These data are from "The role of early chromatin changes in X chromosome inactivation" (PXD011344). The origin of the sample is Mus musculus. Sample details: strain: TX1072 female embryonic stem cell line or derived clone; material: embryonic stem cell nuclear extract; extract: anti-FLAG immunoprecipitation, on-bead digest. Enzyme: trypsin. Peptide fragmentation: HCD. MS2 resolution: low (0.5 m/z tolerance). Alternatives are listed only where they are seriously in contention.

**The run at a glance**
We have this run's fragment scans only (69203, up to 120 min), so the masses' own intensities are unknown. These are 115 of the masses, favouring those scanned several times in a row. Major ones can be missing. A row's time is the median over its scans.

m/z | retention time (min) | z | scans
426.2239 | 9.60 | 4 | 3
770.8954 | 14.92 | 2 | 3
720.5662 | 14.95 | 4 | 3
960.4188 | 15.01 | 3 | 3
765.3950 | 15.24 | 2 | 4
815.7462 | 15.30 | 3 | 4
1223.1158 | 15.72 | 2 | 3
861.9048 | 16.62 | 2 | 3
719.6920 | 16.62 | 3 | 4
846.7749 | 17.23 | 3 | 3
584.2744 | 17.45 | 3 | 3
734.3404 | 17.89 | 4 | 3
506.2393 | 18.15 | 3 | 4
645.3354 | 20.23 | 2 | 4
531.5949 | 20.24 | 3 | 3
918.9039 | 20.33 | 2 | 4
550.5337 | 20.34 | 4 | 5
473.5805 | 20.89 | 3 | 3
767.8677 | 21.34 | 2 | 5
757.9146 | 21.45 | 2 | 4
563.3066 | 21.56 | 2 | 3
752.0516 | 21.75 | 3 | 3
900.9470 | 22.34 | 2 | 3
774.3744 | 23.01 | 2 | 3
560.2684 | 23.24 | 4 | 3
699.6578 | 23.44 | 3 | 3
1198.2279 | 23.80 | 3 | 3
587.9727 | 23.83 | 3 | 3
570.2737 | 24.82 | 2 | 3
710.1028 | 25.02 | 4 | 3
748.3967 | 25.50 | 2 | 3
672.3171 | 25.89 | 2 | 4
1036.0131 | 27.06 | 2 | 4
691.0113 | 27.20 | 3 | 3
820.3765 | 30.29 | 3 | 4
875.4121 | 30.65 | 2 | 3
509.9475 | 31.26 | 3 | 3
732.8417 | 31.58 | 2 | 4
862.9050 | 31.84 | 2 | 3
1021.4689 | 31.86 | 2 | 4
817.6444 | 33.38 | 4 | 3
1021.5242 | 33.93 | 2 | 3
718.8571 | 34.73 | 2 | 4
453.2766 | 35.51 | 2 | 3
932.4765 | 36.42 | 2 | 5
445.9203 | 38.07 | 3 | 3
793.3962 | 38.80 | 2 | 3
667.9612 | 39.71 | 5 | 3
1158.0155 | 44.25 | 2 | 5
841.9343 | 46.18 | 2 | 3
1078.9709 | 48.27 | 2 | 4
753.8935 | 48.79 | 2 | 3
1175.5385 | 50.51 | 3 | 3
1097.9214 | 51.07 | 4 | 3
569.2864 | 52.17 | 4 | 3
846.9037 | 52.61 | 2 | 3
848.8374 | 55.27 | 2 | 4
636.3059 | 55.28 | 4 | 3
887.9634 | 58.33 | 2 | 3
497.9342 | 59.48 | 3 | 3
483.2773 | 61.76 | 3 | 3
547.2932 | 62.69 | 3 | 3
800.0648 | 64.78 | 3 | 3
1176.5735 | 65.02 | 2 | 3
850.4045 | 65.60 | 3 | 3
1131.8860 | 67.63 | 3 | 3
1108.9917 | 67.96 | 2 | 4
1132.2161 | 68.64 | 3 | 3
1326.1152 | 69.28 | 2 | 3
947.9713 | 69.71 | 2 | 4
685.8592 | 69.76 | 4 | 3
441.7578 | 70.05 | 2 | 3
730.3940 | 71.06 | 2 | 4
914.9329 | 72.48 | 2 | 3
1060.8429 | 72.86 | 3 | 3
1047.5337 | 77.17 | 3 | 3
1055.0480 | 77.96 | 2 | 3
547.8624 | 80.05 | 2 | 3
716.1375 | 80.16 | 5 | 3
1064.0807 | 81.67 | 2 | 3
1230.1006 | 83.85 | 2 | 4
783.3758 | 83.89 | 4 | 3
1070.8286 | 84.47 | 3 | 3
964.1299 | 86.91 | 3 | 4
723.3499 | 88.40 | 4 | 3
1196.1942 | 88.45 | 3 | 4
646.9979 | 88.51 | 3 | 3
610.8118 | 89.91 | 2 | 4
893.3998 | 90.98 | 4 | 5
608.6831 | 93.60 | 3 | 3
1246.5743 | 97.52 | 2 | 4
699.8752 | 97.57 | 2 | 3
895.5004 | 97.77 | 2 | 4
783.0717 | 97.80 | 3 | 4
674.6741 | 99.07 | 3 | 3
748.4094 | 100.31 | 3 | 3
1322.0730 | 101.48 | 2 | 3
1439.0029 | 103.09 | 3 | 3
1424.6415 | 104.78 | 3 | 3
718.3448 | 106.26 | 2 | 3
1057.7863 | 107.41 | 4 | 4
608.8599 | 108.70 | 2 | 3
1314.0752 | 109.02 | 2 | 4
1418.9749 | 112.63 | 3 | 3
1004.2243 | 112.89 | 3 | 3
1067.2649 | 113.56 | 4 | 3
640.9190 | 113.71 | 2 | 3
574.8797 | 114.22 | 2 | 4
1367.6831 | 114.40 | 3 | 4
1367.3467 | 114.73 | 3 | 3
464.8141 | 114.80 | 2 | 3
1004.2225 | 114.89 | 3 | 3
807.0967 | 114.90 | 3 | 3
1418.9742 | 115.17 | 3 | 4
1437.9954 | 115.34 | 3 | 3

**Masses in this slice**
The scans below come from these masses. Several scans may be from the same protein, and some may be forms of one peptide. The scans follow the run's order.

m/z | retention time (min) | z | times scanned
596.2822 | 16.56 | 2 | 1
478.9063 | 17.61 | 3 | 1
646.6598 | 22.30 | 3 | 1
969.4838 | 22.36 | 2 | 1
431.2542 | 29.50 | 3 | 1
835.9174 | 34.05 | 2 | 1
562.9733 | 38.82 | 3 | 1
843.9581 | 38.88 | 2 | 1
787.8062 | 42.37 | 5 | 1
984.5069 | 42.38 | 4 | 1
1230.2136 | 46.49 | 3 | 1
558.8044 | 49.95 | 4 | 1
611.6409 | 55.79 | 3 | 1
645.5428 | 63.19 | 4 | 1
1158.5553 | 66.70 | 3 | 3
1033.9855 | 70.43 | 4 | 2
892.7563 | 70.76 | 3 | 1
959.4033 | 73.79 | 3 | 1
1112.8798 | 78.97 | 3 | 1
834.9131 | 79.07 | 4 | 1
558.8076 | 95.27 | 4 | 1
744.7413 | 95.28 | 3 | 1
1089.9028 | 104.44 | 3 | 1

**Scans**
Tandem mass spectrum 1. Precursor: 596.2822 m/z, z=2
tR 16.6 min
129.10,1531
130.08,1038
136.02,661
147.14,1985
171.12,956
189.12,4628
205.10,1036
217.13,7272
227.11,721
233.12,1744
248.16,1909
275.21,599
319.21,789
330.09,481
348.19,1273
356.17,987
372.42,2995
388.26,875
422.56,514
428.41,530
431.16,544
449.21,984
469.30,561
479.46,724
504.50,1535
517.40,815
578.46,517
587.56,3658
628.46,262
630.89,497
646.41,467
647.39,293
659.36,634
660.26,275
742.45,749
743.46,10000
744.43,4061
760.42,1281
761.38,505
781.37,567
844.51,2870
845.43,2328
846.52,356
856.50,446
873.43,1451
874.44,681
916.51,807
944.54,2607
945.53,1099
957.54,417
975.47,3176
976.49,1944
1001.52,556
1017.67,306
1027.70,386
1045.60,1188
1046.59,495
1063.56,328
Peptide: SEMTPEELQK (confident)
Fragment matches: 147.14 is y1, 275.21 is y2, 388.26 is y3, 517.40 is y4, 646.41 is y5, 743.46 is y6, 372.42 is y6++, 844.51 is y7, 975.47 is y8, 217.13 is b2, 348.19 is b3, 449.21 is b4, 1045.60 is b9, 129.10 is y1-H2O, 628.46 is y5-H2O, 957.54 is y8-H2O, 330.09 is b3-H2O, 431.16 is b4-H2O, 189.12 is a2, 587.56 is parent-H2O++, 744.43 is y6 iso1, 976.49 is y8 iso1, 1046.59 is b9 iso1

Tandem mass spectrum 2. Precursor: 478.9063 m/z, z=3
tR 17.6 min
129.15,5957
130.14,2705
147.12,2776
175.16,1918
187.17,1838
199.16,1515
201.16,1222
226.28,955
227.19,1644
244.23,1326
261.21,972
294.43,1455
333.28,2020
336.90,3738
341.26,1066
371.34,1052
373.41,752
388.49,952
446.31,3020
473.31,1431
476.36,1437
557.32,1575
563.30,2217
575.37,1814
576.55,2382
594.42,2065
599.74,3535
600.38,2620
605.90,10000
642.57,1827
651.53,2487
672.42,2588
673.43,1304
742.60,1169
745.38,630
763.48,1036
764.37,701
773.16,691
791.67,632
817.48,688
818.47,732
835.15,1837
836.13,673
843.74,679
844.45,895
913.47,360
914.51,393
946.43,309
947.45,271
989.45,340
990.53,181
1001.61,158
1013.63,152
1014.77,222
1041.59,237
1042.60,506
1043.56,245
Peptide: KYPSPSCPEIASR (confident)
Fragment matches: 175.16 is y1, 333.28 is y3, 446.31 is y4, 575.37 is y5, 672.42 is y6, 336.90 is y6++, 388.49 is y7++, 476.36 is b4, 763.48 is b7, 989.45 is b9, 244.23 is y2-H2O, 557.32 is y5-H2O, 844.45 is y8-H2O, 563.30 is y11-H2O++, 371.34 is b3-H2O, 745.38 is b7-H2O, 373.41 is b7-H2O++, 473.31 is parent-H2O+++, 673.43 is y6 iso1, 990.53 is b9 iso1

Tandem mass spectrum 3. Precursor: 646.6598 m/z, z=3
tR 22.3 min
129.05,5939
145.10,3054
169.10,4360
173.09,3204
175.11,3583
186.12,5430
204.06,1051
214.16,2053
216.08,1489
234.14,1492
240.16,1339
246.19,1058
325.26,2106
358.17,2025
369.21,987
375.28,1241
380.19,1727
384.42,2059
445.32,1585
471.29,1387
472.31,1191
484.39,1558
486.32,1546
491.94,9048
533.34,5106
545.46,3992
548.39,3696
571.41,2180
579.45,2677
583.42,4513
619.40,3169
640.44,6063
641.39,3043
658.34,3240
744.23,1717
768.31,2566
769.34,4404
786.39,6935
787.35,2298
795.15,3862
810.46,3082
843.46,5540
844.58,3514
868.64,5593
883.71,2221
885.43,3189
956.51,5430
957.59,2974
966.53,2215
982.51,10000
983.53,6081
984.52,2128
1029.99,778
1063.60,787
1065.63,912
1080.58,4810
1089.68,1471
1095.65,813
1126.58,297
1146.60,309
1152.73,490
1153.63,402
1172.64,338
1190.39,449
Peptide: TAGQKPEMLPVQSSSYSK (confident)
Fragment matches: 234.14 is y2, 484.39 is y4, 571.41 is y5, 658.34 is y6, 786.39 is y7, 885.43 is y8, 982.51 is y9, 491.94 is y9++, 1095.65 is y10, 548.39 is y10++, 883.71 is y16++, 173.09 is b2, 358.17 is b4, 486.32 is b5, 583.42 is b6, 843.46 is b8, 956.51 is b9, 1152.73 is b11, 129.05 is y1-H2O, 216.08 is y2-H2O, 380.19 is y3-NH3, 768.31 is y7-H2O, 145.10 is a2, 787.35 is y7 iso1, 844.58 is b8 iso1, 957.59 is b9 iso1, 983.53 is y9 iso1, 1153.63 is b11 iso1

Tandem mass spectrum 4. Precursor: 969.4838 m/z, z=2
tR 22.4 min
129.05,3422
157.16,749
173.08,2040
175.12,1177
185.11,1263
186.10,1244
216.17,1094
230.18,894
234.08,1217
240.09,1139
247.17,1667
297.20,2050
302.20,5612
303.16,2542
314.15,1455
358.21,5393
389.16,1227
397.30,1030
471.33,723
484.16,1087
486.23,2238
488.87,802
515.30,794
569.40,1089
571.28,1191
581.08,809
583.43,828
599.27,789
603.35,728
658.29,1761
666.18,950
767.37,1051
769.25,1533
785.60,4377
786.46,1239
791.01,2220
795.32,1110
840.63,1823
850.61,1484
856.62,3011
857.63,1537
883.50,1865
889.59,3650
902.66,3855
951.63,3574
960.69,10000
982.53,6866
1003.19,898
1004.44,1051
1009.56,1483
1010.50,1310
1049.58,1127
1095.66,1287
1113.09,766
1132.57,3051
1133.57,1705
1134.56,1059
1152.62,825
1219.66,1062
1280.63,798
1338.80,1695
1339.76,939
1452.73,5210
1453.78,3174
The same neutral mass as scan 3, in a different charge state and at about the same time. The peaks in common include that scan's b11, y2, y4, y5, y6, y9, y10 and y16++.
Peptide: TAGQKPEMLPVQSSSYSK (confident)
Fragment matches: 234.08 is y2, 397.30 is y3, 484.16 is y4, 571.28 is y5, 658.29 is y6, 982.53 is y9, 1095.66 is y10, 1452.73 is y13, 791.01 is y14++, 883.50 is y16++, 173.08 is b2, 230.18 is b3, 358.21 is b4, 486.23 is b5, 583.43 is b6, 1152.62 is b11, 1280.63 is b12, 129.05 is y1-H2O, 216.17 is y2-H2O, 769.25 is y7-NH3, 960.69 is parent-H2O++, 1453.78 is y13 iso1

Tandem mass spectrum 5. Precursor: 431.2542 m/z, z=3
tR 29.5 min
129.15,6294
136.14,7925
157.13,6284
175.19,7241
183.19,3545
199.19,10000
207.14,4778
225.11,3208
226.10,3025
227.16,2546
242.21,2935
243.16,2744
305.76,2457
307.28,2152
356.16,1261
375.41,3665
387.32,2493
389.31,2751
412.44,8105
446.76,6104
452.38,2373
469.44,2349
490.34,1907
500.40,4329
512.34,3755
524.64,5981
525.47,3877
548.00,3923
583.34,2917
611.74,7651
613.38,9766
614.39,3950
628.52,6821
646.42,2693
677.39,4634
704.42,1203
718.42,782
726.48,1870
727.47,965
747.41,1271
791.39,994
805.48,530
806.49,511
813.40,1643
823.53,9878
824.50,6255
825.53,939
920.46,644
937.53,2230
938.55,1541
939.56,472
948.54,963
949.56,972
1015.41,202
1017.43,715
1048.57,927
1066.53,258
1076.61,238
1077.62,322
Peptide: LLQNPITHSLR (confident)
Fragment matches: 175.19 is y1, 375.41 is y3, 512.34 is y4, 613.38 is y5, 307.28 is y5++, 726.48 is y6, 823.53 is y7, 412.44 is y7++, 937.53 is y8, 356.16 is y9+++, 157.13 is y1-H2O, 805.48 is y7-H2O, 920.46 is y8-NH3, 1048.57 is y9-NH3, 452.38 is b4-NH3, 199.19 is a2, 469.44 is y8++ or b4, 614.39 is y5 iso1, 727.47 is y6 iso1, 824.50 is y7 iso1, 938.55 is y8 iso1

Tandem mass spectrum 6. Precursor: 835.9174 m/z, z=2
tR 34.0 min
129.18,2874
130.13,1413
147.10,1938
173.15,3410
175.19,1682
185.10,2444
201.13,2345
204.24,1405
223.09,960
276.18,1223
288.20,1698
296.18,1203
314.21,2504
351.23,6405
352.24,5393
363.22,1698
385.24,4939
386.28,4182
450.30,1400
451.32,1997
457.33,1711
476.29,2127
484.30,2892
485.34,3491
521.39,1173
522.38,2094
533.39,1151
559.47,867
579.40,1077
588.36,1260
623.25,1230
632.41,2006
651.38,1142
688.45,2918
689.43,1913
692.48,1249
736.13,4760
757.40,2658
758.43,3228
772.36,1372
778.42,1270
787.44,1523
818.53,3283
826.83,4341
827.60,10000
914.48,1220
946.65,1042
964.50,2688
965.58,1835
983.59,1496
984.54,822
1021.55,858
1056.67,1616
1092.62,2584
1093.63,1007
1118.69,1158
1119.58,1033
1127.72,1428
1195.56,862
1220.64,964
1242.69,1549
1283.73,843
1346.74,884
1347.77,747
Peptide: TVSYQKEFPDLSEK (confident)
Fragment matches: 147.10 is y1, 276.18 is y2, 363.22 is y3, 476.29 is y4, 688.45 is y6, 964.50 is y8, 1092.62 is y9, 1220.64 is y10, 692.48 is y11++, 736.13 is y12++, 201.13 is b2, 288.20 is b3, 451.32 is b4, 579.40 is b5, 983.59 is b8, 1195.56 is b10, 129.18 is y1-H2O, 818.53 is b7-H2O, 173.15 is a2, 826.83 is parent-H2O++, 965.58 is y8 iso1, 984.54 is b8 iso1, 1093.63 is y9 iso1

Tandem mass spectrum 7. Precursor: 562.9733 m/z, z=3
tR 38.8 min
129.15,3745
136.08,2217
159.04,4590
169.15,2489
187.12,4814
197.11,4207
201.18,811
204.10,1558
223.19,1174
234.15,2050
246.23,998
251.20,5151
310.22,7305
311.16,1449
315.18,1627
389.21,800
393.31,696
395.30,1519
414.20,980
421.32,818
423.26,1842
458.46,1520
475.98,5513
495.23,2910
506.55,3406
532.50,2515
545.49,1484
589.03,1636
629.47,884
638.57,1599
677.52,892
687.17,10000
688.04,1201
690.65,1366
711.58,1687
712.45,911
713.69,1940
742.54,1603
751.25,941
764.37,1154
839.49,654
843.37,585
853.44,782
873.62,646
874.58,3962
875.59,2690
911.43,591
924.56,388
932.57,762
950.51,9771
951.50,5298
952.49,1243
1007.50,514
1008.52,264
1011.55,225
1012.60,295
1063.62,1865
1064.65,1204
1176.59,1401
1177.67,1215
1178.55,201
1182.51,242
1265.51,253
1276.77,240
Peptide: DAQPVLLPYKPSGSSK (confident)
Fragment matches: 234.15 is y2, 853.44 is y8, 950.51 is y9, 475.98 is y9++, 1063.62 is y10, 532.50 is y10++, 1176.59 is y11, 589.03 is y11++, 638.57 is y12++, 687.17 is y13++, 458.46 is y13+++, 751.25 is y14++, 187.12 is b2, 315.18 is b3, 129.15 is y1-H2O, 932.57 is y9-H2O, 629.47 is y12-H2O++, 169.15 is b2-H2O, 159.04 is a2, 136.08 is immonium Y, 951.50 is y9 iso1, 1064.65 is y10 iso1, 1177.67 is y11 iso1

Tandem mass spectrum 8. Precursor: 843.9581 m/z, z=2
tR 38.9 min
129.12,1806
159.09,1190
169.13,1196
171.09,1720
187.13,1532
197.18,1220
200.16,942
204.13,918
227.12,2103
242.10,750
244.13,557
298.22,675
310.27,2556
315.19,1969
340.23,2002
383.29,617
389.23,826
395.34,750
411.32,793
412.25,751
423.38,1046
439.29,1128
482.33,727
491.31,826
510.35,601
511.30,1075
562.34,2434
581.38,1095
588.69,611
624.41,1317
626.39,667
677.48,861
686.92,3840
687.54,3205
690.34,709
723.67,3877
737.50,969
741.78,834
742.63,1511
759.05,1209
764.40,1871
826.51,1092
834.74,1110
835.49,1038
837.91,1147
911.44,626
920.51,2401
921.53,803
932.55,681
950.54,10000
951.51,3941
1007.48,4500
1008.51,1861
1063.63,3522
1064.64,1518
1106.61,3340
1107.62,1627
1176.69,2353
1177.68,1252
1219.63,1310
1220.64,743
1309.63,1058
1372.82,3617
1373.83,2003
Same neutral mass as scan 7, at another charge and at about the same time. The peaks in common include that scan's b2, b3, y9, y10, y11 and y13++.
Peptide: DAQPVLLPYKPSGSSK (confident)
Fragment matches: 562.34 is y6, 690.34 is y7, 950.54 is y9, 1063.63 is y10, 1176.69 is y11, 1372.82 is y13, 686.92 is y13++, 187.13 is b2, 315.19 is b3, 412.25 is b4, 511.30 is b5, 624.41 is b6, 737.50 is b7, 1309.63 is b12, 129.12 is y1-H2O, 932.55 is y9-H2O, 169.13 is b2-H2O, 298.22 is b3-NH3, 395.34 is b4-NH3, 159.09 is a2, 951.51 is y9 iso1, 1064.64 is y10 iso1, 1177.68 is y11 iso1, 1373.83 is y13 iso1

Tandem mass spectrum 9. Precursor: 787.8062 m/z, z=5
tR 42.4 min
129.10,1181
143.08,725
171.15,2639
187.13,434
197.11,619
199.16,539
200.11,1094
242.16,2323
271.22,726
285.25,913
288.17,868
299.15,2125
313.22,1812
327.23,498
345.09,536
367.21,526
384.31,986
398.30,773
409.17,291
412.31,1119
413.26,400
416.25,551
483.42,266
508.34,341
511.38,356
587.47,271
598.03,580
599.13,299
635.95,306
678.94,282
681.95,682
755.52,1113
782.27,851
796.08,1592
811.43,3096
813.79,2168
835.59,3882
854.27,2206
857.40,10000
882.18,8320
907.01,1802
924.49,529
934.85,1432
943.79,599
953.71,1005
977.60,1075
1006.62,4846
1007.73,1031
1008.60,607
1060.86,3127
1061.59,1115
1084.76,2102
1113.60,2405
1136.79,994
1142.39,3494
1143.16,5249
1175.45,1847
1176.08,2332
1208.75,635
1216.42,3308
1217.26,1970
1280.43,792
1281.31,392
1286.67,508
Peptide: IGAAVVSSAYSQEIKPGSFHQEELPDRHLNEEIRK (probable)
Fragment matches: 416.25 is y3, 598.03 is y9++, 953.71 is y15++, 1216.42 is y20++, 811.43 is y20+++, 1280.43 is y21++, 934.85 is y23+++, 1060.86 is y26+++, 1113.60 is y28+++, 1142.39 is y29+++, 1175.45 is y30+++, 171.15 is b2, 242.16 is b3, 313.22 is b4, 412.31 is b5, 511.38 is b6, 1208.75 is b23++, 129.10 is y1-H2O, 398.30 is y3-H2O, 143.08 is a2, 384.31 is a5, 483.42 is a6, 285.25 is y2-H2O or a4, 413.26 is b5 iso1

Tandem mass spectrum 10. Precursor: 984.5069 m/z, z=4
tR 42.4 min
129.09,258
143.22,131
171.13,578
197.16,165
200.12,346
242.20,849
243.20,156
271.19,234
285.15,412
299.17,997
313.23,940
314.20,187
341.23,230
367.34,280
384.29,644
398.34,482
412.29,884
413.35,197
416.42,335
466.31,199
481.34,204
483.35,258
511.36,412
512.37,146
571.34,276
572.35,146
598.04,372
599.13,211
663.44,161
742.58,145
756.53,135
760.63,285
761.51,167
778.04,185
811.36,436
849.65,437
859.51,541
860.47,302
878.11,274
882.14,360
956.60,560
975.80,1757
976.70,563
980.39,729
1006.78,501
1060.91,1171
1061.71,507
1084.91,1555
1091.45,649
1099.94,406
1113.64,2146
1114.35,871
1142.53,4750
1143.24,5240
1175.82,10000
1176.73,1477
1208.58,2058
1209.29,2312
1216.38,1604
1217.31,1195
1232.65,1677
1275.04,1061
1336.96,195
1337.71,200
The same neutral mass as scan 9, at another charge and at about the same time. Shared peaks include that scan's b6, y3, y9++, y20++, y20+++, y26+++, y28+++ and y29+++.
Peptide: IGAAVVSSAYSQEIKPGSFHQEELPDRHLNEEIRK (probable)
Fragment matches: 416.42 is y3, 598.04 is y9++, 760.63 is y12++, 1216.38 is y20++, 811.36 is y20+++, 1060.91 is y26+++, 1113.64 is y28+++, 1142.53 is y29+++, 1275.04 is y34+++, 171.13 is b2, 242.20 is b3, 313.23 is b4, 412.29 is b5, 511.36 is b6, 756.53 is b9, 129.09 is y1-H2O, 398.34 is y3-H2O, 384.29 is a5, 483.35 is a6, 1208.58 is b23++ or y31+++, 413.35 is b5 iso1, 512.37 is b6 iso1

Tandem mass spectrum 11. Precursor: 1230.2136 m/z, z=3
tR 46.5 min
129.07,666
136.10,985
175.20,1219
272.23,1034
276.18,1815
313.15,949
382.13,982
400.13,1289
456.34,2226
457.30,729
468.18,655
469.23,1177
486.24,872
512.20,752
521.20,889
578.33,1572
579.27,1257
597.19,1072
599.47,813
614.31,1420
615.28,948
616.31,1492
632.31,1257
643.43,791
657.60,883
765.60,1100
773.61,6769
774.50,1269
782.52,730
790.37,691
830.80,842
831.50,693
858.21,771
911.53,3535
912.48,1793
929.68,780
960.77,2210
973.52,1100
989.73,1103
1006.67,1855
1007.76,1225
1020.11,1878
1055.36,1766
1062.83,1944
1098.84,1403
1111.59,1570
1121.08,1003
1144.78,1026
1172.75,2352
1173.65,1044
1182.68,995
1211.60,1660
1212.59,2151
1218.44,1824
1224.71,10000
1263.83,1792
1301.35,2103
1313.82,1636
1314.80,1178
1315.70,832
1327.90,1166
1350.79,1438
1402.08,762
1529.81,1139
Peptide: YSNFSSNSFQSSRPSPGPSGSPSYASSFSSPQDTR isolated at M+1 (probable); QGSGSSQPMEVQEGYGFGSDDPYSSAEPHVSGMKR (unlikely)
Fragment matches, taking the likeliest candidate: 175.20 is y1, 276.18 is y2, 616.31 is y5, 790.37 is y7, 469.23 is y8++, 1111.59 is y10, 1182.68 is y11, 1529.81 is y14, 765.60 is y14++, 929.68 is y18++, 1006.67 is y20++, 1098.84 is y22++, 1263.83 is y25++, 1327.90 is y26++, 512.20 is b4, 136.10 is immonium Y

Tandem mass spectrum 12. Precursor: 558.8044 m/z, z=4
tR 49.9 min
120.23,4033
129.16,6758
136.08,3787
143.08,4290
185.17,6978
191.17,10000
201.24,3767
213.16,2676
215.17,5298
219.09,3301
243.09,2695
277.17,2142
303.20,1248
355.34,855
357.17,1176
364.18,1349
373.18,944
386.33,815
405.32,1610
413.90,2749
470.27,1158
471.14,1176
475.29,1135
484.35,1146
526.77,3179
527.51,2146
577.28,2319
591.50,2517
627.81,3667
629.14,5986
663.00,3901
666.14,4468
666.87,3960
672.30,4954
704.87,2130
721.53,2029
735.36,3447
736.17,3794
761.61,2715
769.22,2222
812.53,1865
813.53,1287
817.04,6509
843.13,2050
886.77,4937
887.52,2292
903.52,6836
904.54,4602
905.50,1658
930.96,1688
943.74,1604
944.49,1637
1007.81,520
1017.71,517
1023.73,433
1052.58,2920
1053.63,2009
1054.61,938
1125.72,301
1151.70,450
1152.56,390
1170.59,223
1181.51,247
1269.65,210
Peptide: AFELSYLEKVPEVKDTVHK (confident)
Fragment matches: 484.35 is y4, 364.18 is y6++, 413.90 is y7++, 1052.58 is y9, 526.77 is y9++, 1151.70 is y10, 704.87 is y12++, 470.27 is y12+++, 761.61 is y13++, 843.13 is y14++, 886.77 is y15++, 629.14 is y16+++, 1007.81 is y17++, 672.30 is y17+++, 219.09 is b2, 129.16 is y1-H2O, 191.17 is a2, 120.23 is immonium F, 136.08 is immonium Y, 1053.63 is y9 iso1, 1152.56 is y10 iso1

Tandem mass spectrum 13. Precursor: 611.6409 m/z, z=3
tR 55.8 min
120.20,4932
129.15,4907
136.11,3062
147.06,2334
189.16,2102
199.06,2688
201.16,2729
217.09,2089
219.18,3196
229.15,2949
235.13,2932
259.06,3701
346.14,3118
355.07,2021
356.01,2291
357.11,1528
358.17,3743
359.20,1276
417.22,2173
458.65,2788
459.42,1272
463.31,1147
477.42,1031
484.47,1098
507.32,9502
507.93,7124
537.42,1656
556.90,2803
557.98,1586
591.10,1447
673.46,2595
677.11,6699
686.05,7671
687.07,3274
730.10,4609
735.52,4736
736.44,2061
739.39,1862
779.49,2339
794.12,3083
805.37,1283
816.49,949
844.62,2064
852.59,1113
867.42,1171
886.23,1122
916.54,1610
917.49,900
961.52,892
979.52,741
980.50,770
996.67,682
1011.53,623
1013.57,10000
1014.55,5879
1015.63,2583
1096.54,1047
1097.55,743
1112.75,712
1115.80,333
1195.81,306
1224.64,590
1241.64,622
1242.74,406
Peptide: ESFVEEVPHIEYVQK (confident)
Fragment matches: 147.06 is y1, 537.42 is y4, 779.49 is y6, 916.54 is y7, 458.65 is y7++, 1013.57 is y8, 507.32 is y8++, 1112.75 is y9, 556.90 is y9++, 1241.64 is y10, 686.05 is y11++, 735.52 is y12++, 852.59 is y14++, 217.09 is b2, 463.31 is b4, 730.10 is b12++, 129.15 is y1-H2O, 1224.64 is y10-NH3, 199.06 is b2-H2O, 346.14 is b3-H2O, 189.16 is a2, 120.20 is immonium F, 136.11 is immonium Y, 1014.55 is y8 iso1, 1242.74 is y10 iso1

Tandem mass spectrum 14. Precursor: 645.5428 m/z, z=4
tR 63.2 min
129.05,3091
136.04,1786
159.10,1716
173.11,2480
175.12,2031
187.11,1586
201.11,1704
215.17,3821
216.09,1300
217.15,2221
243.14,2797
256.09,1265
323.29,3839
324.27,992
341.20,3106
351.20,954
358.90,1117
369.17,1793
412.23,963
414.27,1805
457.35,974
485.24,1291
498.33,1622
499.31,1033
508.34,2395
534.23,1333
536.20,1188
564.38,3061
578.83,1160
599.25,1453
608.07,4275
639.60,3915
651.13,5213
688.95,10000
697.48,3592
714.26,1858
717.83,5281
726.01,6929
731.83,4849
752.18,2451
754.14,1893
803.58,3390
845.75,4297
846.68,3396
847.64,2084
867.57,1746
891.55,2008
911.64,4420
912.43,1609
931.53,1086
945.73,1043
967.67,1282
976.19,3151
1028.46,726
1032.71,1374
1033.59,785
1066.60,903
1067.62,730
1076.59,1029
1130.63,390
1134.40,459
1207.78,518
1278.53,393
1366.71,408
Peptide: EGSLEIESECHSAFENTAHSVFR (confident)
Fragment matches: 175.12 is y1, 508.34 is y4, 323.29 is y5++, 358.90 is y6++, 931.53 is y8, 1207.78 is y10, 1278.53 is y11, 639.60 is y11++, 752.18 is y13++, 803.58 is y14++, 536.20 is y14+++, 911.64 is y16++, 976.19 is y17++, 1032.71 is y18++, 688.95 is y18+++, 731.83 is y19+++, 187.11 is b2, 256.09 is b3-H2O, 369.17 is b4-H2O, 498.33 is b5-H2O, 159.10 is a2, 608.07 is b11++ or y16+++, 651.13 is y17+++ or b12++

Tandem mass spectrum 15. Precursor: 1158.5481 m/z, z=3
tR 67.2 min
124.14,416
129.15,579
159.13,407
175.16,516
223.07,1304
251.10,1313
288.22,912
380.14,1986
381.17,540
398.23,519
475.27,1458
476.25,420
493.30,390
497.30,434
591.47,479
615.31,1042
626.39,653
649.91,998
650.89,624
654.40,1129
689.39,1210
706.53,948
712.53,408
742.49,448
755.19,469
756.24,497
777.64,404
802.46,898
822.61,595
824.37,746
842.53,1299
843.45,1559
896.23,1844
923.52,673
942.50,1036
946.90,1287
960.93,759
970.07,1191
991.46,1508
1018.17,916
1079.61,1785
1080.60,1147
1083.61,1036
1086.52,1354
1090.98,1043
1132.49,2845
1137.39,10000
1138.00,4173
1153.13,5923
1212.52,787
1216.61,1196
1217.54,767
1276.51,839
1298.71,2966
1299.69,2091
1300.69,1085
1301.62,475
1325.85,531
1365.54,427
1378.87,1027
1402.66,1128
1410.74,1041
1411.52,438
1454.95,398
Peptide: YPIEHGIITNWDDM[+15.9949]EKIWHHTFYNELR (likely)
Fragment matches: 175.16 is y1, 288.22 is y2, 942.50 is y7, 1079.61 is y8, 1216.61 is y9, 1402.66 is y10, 822.61 is y12++, 1018.17 is y15++, 1276.51 is y19++, 991.46 is y23+++, 923.52 is b8, 824.37 is y6-NH3, 842.53 is b14-H2O++, 475.27 is a4, 159.13 is immonium W, 1080.60 is y8 iso1, 1217.54 is y9 iso1

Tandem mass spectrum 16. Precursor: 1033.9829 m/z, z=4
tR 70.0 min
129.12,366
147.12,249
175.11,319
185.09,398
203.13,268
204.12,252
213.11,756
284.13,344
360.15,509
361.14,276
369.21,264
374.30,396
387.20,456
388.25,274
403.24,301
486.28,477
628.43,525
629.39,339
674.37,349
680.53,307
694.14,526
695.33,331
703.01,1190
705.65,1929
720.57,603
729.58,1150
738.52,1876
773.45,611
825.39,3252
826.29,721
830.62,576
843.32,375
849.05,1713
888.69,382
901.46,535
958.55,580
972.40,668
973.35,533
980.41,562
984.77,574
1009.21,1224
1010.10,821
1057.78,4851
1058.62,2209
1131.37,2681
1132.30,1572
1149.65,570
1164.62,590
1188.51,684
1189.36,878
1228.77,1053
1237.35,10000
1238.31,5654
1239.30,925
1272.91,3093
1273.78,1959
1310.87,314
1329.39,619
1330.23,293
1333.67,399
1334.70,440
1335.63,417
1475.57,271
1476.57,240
Peptide: SDTTVESSHSGSNDAIAPDFPPQMLGTRDDDLSNTVNIK isolated at M+1 (probable)
Fragment matches: 147.12 is y1, 374.30 is y3, 888.69 is y8, 1009.21 is y18++, 1057.78 is y19++, 705.65 is y19+++, 1131.37 is y20++, 1188.51 is y21++, 1237.35 is y22++, 825.39 is y22+++, 1272.91 is y23++, 849.05 is y23+++, 203.13 is b2, 703.01 is b14++, 1475.57 is b15, 738.52 is b15++, 129.12 is y1-H2O, 185.09 is b2-H2O, 387.20 is b4-H2O, 486.28 is b5-H2O, 729.58 is b15-H2O++, 175.11 is a2, 1476.57 is b15 iso1

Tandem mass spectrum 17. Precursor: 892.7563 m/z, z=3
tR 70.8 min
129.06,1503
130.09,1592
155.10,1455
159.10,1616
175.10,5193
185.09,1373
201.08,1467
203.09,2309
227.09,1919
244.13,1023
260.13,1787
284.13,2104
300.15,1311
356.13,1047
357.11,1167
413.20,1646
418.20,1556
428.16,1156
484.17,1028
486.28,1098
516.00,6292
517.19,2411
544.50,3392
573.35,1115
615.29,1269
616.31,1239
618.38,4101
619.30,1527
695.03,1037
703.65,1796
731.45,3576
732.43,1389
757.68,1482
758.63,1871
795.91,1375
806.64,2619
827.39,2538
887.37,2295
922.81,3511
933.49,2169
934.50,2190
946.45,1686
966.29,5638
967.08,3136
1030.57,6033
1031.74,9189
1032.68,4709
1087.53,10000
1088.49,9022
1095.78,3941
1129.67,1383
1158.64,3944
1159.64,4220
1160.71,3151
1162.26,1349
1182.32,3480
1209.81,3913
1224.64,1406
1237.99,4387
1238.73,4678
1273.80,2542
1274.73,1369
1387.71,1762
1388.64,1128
Peptide: MAGPEEMSSLEKDLAGPSDITVQDR (confident)
Fragment matches: 418.20 is y3, 618.38 is y5, 731.45 is y6, 933.49 is y8, 1030.57 is y9, 516.00 is y9++, 1087.53 is y10, 544.50 is y10++, 1158.64 is y11, 922.81 is y17++, 966.29 is y18++, 1031.74 is y19++, 1095.78 is y20++, 806.64 is y22+++, 1237.99 is y23++, 203.09 is b2, 260.13 is b3, 357.11 is b4, 486.28 is b5, 615.29 is b6, 703.65 is b13++, 185.09 is b2-H2O, 175.10 is y1 or a2, 619.30 is y5 iso1, 732.43 is y6 iso1

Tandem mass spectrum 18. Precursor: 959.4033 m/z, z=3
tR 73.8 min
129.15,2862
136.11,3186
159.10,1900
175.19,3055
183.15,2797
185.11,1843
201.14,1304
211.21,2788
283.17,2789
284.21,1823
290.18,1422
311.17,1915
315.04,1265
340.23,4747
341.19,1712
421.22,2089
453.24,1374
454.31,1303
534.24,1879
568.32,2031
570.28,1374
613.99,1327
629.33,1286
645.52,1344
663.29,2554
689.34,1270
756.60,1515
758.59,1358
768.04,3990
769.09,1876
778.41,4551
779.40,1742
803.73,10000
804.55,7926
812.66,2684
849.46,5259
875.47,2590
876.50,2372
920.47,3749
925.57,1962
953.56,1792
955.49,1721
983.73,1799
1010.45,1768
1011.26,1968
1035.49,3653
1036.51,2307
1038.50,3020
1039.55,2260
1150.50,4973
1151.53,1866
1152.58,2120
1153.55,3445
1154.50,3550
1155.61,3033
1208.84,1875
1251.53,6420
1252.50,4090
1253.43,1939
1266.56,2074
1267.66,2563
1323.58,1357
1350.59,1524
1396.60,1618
Peptide: GSTSSWTMGTEESPSVTDDAADEIMDR isolated at M+1 (confident)
Fragment matches: 175.19 is y1, 290.18 is y2, 421.22 is y3, 534.24 is y4, 663.29 is y5, 778.41 is y6, 849.46 is y7, 920.47 is y8, 1035.49 is y9, 1150.50 is y10, 1251.53 is y11, 1350.59 is y12, 768.04 is y14++, 1010.45 is y19-H2O++, 689.34 is b7-H2O, 1323.58 is b13-H2O, 159.10 is immonium W, 779.40 is y6 iso1, 1036.51 is y9 iso1, 1151.53 is y10 iso1, 1252.50 is y11 iso1

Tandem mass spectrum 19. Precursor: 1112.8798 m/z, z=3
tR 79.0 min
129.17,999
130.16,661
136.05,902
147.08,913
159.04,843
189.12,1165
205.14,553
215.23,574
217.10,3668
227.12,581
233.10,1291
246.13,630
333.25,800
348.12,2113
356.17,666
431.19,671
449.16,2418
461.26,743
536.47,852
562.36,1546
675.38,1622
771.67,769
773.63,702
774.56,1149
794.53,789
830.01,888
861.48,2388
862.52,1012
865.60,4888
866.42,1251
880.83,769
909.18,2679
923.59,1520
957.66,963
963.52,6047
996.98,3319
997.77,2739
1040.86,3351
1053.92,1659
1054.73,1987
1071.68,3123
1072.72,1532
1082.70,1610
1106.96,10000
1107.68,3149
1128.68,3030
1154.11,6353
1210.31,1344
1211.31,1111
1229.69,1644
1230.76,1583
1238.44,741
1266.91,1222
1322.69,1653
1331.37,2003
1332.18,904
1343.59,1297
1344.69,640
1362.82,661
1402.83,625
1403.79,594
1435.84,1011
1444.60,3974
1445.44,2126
Peptide: SEMTPEELQKREEEEFNTGPLSVLTQSVK isolated at M+1 (possible); SEMTPEELQKREEEEFN[+0.9840]TGPLSVLTQSVK (unlikely)
The extra dalton could be deamidation or an isotope peak.
Fragment matches, taking the likeliest candidate: 147.08 is y1, 246.13 is y2, 333.25 is y3, 461.26 is y4, 562.36 is y5, 675.38 is y6, 774.56 is y7, 861.48 is y8, 1071.68 is y10, 536.47 is y10++, 1128.68 is y11, 1229.69 is y12, 1210.31 is y21++, 1266.91 is y22++, 1444.60 is y25++, 963.52 is y25+++, 1040.86 is y27+++, 217.10 is b2, 348.12 is b3, 449.16 is b4, 794.53 is b13++, 923.59 is b15++, 996.98 is b16++, 1053.92 is b17++, 129.17 is y1-H2O, 189.12 is a2, 1331.37 is y23++ or b23++, 862.52 is y8 iso1, 1072.72 is y10 iso1, 1230.76 is y12 iso1

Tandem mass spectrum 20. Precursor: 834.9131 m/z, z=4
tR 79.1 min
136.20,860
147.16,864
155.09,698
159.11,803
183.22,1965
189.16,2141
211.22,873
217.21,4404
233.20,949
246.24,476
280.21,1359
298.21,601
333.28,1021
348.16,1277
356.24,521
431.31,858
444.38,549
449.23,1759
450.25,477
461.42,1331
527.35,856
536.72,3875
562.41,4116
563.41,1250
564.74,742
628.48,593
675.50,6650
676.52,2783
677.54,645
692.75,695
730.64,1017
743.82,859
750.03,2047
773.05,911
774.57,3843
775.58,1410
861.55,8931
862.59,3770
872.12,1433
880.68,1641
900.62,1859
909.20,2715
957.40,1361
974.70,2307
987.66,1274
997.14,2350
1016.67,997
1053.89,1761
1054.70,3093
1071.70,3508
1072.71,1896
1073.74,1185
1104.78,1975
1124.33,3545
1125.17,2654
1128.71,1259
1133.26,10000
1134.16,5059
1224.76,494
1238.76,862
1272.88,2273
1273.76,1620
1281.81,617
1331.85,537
Peptide: SEMTPEELQKREEEEFNTGPLSVLTQSVK isolated at M+1 (probable)
Fragment matches: 147.16 is y1, 246.24 is y2, 333.28 is y3, 461.42 is y4, 562.41 is y5, 675.50 is y6, 774.57 is y7, 861.55 is y8, 974.70 is y9, 1071.70 is y10, 536.72 is y10++, 1128.71 is y11, 217.21 is b2, 348.16 is b3, 449.23 is b4, 1104.78 is b18++, 1133.26 is b19++, 1281.81 is b22++, 444.38 is y4-NH3, 1124.33 is b19-H2O++, 1272.88 is b22-H2O++, 189.16 is a2, 431.31 is y8++ or b4-H2O, 997.14 is b16++ or y26+++, 450.25 is b4 iso1, 563.41 is y5 iso1, 676.52 is y6 iso1, 775.58 is y7 iso1, 862.59 is y8 iso1, 1072.71 is y10 iso1

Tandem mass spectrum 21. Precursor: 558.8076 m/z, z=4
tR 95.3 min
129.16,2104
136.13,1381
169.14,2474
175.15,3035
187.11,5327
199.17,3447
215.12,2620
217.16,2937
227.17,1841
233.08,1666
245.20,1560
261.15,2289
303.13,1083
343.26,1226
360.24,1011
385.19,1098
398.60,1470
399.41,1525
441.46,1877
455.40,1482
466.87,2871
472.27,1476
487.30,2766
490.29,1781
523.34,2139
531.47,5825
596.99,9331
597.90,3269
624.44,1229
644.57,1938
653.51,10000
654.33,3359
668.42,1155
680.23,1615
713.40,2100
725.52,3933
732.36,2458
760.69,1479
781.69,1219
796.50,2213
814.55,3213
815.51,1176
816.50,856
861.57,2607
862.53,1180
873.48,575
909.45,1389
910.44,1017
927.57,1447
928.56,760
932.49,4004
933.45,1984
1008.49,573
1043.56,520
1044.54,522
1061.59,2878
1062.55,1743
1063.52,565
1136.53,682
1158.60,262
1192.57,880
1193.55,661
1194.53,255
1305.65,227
Peptide: TLKEIQTLLMEAENMALKR (confident)
Fragment matches: 175.15 is y1, 303.13 is y2, 487.30 is y4, 732.36 is y6, 861.57 is y7, 932.49 is y8, 466.87 is y8++, 1061.59 is y9, 531.47 is y9++, 1192.57 is y10, 596.99 is y10++, 1305.65 is y11, 653.51 is y11++, 760.69 is y13++, 215.12 is b2, 343.26 is b3, 472.27 is b4, 713.40 is b6, 814.55 is b7, 927.57 is b8, 873.48 is b15++, 1043.56 is y9-H2O, 1044.54 is y9-NH3, 796.50 is b7-H2O, 187.11 is a2, 909.45 is b16++ or b8-H2O, 815.51 is b7 iso1, 862.53 is y7 iso1, 928.56 is b8 iso1, 933.45 is y8 iso1, 1062.55 is y9 iso1, 1193.55 is y10 iso1

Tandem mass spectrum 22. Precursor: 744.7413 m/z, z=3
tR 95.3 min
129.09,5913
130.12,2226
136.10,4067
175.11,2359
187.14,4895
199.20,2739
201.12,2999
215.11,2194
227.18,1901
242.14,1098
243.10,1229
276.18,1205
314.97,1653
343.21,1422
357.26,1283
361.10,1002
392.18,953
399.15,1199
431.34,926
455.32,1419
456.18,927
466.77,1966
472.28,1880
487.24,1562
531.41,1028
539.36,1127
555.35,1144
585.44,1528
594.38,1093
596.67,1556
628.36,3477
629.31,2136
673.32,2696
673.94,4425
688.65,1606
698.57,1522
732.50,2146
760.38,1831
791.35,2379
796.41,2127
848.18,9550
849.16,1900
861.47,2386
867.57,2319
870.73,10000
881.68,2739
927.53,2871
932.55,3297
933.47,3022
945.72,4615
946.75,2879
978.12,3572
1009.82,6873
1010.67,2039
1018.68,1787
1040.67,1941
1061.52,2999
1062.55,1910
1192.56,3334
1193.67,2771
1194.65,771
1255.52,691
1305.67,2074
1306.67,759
The same neutral mass as scan 21, at another charge and at about the same time. Recurring here: that scan's y8, y8++, y9, y9++, y10, y10++, y11 and y13++.
Peptide: TLKEIQTLLMEAENMALKR (confident)
Fragment matches: 175.11 is y1, 487.24 is y4, 732.50 is y6, 861.47 is y7, 431.34 is y7++, 932.55 is y8, 466.77 is y8++, 1061.52 is y9, 531.41 is y9++, 1192.56 is y10, 596.67 is y10++, 1305.67 is y11, 760.38 is y13++, 945.72 is y16++, 1009.82 is y17++, 215.11 is b2, 343.21 is b3, 472.28 is b4, 585.44 is b5, 357.26 is b6++, 927.53 is b8, 1040.67 is b9, 796.41 is b7-H2O, 187.14 is a2, 455.32 is b4-NH3 or b8-H2O++, 1062.55 is y9 iso1, 1193.67 is y10 iso1, 1306.67 is y11 iso1

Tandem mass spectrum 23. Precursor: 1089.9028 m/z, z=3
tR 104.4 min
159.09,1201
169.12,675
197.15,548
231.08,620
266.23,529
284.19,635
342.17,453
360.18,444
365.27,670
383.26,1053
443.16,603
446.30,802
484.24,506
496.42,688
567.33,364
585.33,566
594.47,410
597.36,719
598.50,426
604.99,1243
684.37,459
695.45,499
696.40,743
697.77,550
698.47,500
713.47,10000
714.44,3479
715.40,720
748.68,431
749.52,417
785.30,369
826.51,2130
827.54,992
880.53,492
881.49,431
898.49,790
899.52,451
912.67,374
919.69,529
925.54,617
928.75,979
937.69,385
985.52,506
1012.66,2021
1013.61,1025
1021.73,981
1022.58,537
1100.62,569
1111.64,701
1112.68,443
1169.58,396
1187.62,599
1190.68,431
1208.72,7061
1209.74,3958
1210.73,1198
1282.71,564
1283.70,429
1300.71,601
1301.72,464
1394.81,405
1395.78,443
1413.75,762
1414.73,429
Peptide: AFHQLSTLSDSLLTEETWPVSVIPGLGNQK (confident)
Fragment matches: 446.30 is y4, 713.47 is y7, 826.51 is y8, 925.54 is y9, 1012.66 is y10, 1111.64 is y11, 1208.72 is y12, 604.99 is y12++, 1394.81 is y13, 484.24 is b4, 597.36 is b5, 684.37 is b6, 785.30 is b7, 898.49 is b8, 985.52 is b9, 1100.62 is b10, 1187.62 is b11, 594.47 is b11++, 1300.71 is b12, 1413.75 is b13, 937.69 is b17++, 695.45 is y7-H2O, 696.40 is y7-NH3, 1190.68 is y12-H2O, 880.53 is b8-H2O, 1169.58 is b11-H2O, 1282.71 is b12-H2O, 1395.78 is b13-H2O, 1021.73 is b18-H2O++, 159.09 is immonium W, 714.44 is y7 iso1, 827.54 is y8 iso1, 899.52 is b8 iso1, 1013.61 is y10 iso1, 1112.68 is y11 iso1, 1209.74 is y12 iso1, 1301.72 is b12 iso1, 1414.73 is b13 iso1

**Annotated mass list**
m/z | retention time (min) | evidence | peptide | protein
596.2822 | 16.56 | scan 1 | SEMTPEELQK | Snrpd2
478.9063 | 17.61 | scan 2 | KYPSPSCPEIASR | Alms1
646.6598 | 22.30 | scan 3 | TAGQKPEMLPVQSSSYSK | Alms1
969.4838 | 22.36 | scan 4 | TAGQKPEMLPVQSSSYSK | Alms1
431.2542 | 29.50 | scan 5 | LLQNPITHSLR | Alms1
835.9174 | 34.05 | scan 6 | TVSYQKEFPDLSEK | Alms1
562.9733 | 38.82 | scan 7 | DAQPVLLPYKPSGSSK | Alms1
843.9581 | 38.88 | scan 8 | DAQPVLLPYKPSGSSK | Alms1
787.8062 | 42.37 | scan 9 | IGAAVVSSAYSQEIKPGSFHQEELPDRHLNEEIRK | Alms1
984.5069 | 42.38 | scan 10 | IGAAVVSSAYSQEIKPGSFHQEELPDRHLNEEIRK | Alms1
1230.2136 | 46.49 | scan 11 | YSNFSSNSFQSSRPSPGPSGSPSYASSFSSPQDTR isolated at M+1 | Fhod3
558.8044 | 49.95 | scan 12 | AFELSYLEKVPEVKDTVHK | Fhod3
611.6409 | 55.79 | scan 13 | ESFVEEVPHIEYVQK | Alms1
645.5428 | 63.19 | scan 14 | EGSLEIESECHSAFENTAHSVFR | Alms1
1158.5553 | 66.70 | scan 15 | YPIEHGIITNWDDM[+15.9949]EKIWHHTFYNELR (uncertain) | -
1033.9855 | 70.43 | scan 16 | SDTTVESSHSGSNDAIAPDFPPQMLGTRDDDLSNTVNIK isolated at M+1 | Alms1
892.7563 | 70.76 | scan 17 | MAGPEEMSSLEKDLAGPSDITVQDR | Alms1
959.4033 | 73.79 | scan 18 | GSTSSWTMGTEESPSVTDDAADEIMDR isolated at M+1 | Fhod3
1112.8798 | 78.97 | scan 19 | SEMTPEELQKREEEEFNTGPLSVLTQSVK isolated at M+1 (uncertain) | Snrpd2
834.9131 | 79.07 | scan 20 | SEMTPEELQKREEEEFNTGPLSVLTQSVK isolated at M+1 | Snrpd2
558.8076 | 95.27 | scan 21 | TLKEIQTLLMEAENMALKR | Alms1
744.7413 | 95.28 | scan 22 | TLKEIQTLLMEAENMALKR | Alms1
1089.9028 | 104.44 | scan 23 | AFHQLSTLSDSLLTEETWPVSVIPGLGNQK | Alms1

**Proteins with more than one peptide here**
- Scans 1, 19 and 20: 2 peptides of Small nuclear ribonucleoprotein Sm D2 (Snrpd2, P62317). These scans cover residues 9-37 of its 118 residues.
- Scans 2, 3, 4, 5, 6, 7, 8, 9, 10, 13, 14, 16, 17, 21, 22 and 23: 12 peptides of Centrosome-associated protein ALMS1 (Alms1, Q8K4E0). These scans cover residues 420-454, 461-478, 512-541, 1002-1015, 1421-1439, 1479-1493, 2046-2058, 2389-2404, 2422-2460, 2514-2538, 2553-2575 and 2730-2740 of its 3251 residues.
- Scans 11, 12 and 18: 3 peptides of FH1/FH2 domain-containing protein 3 (Fhod3, Q76LL6). These scans cover residues 552-586, 1260-1278 and 1498-1524 of its 1578 residues.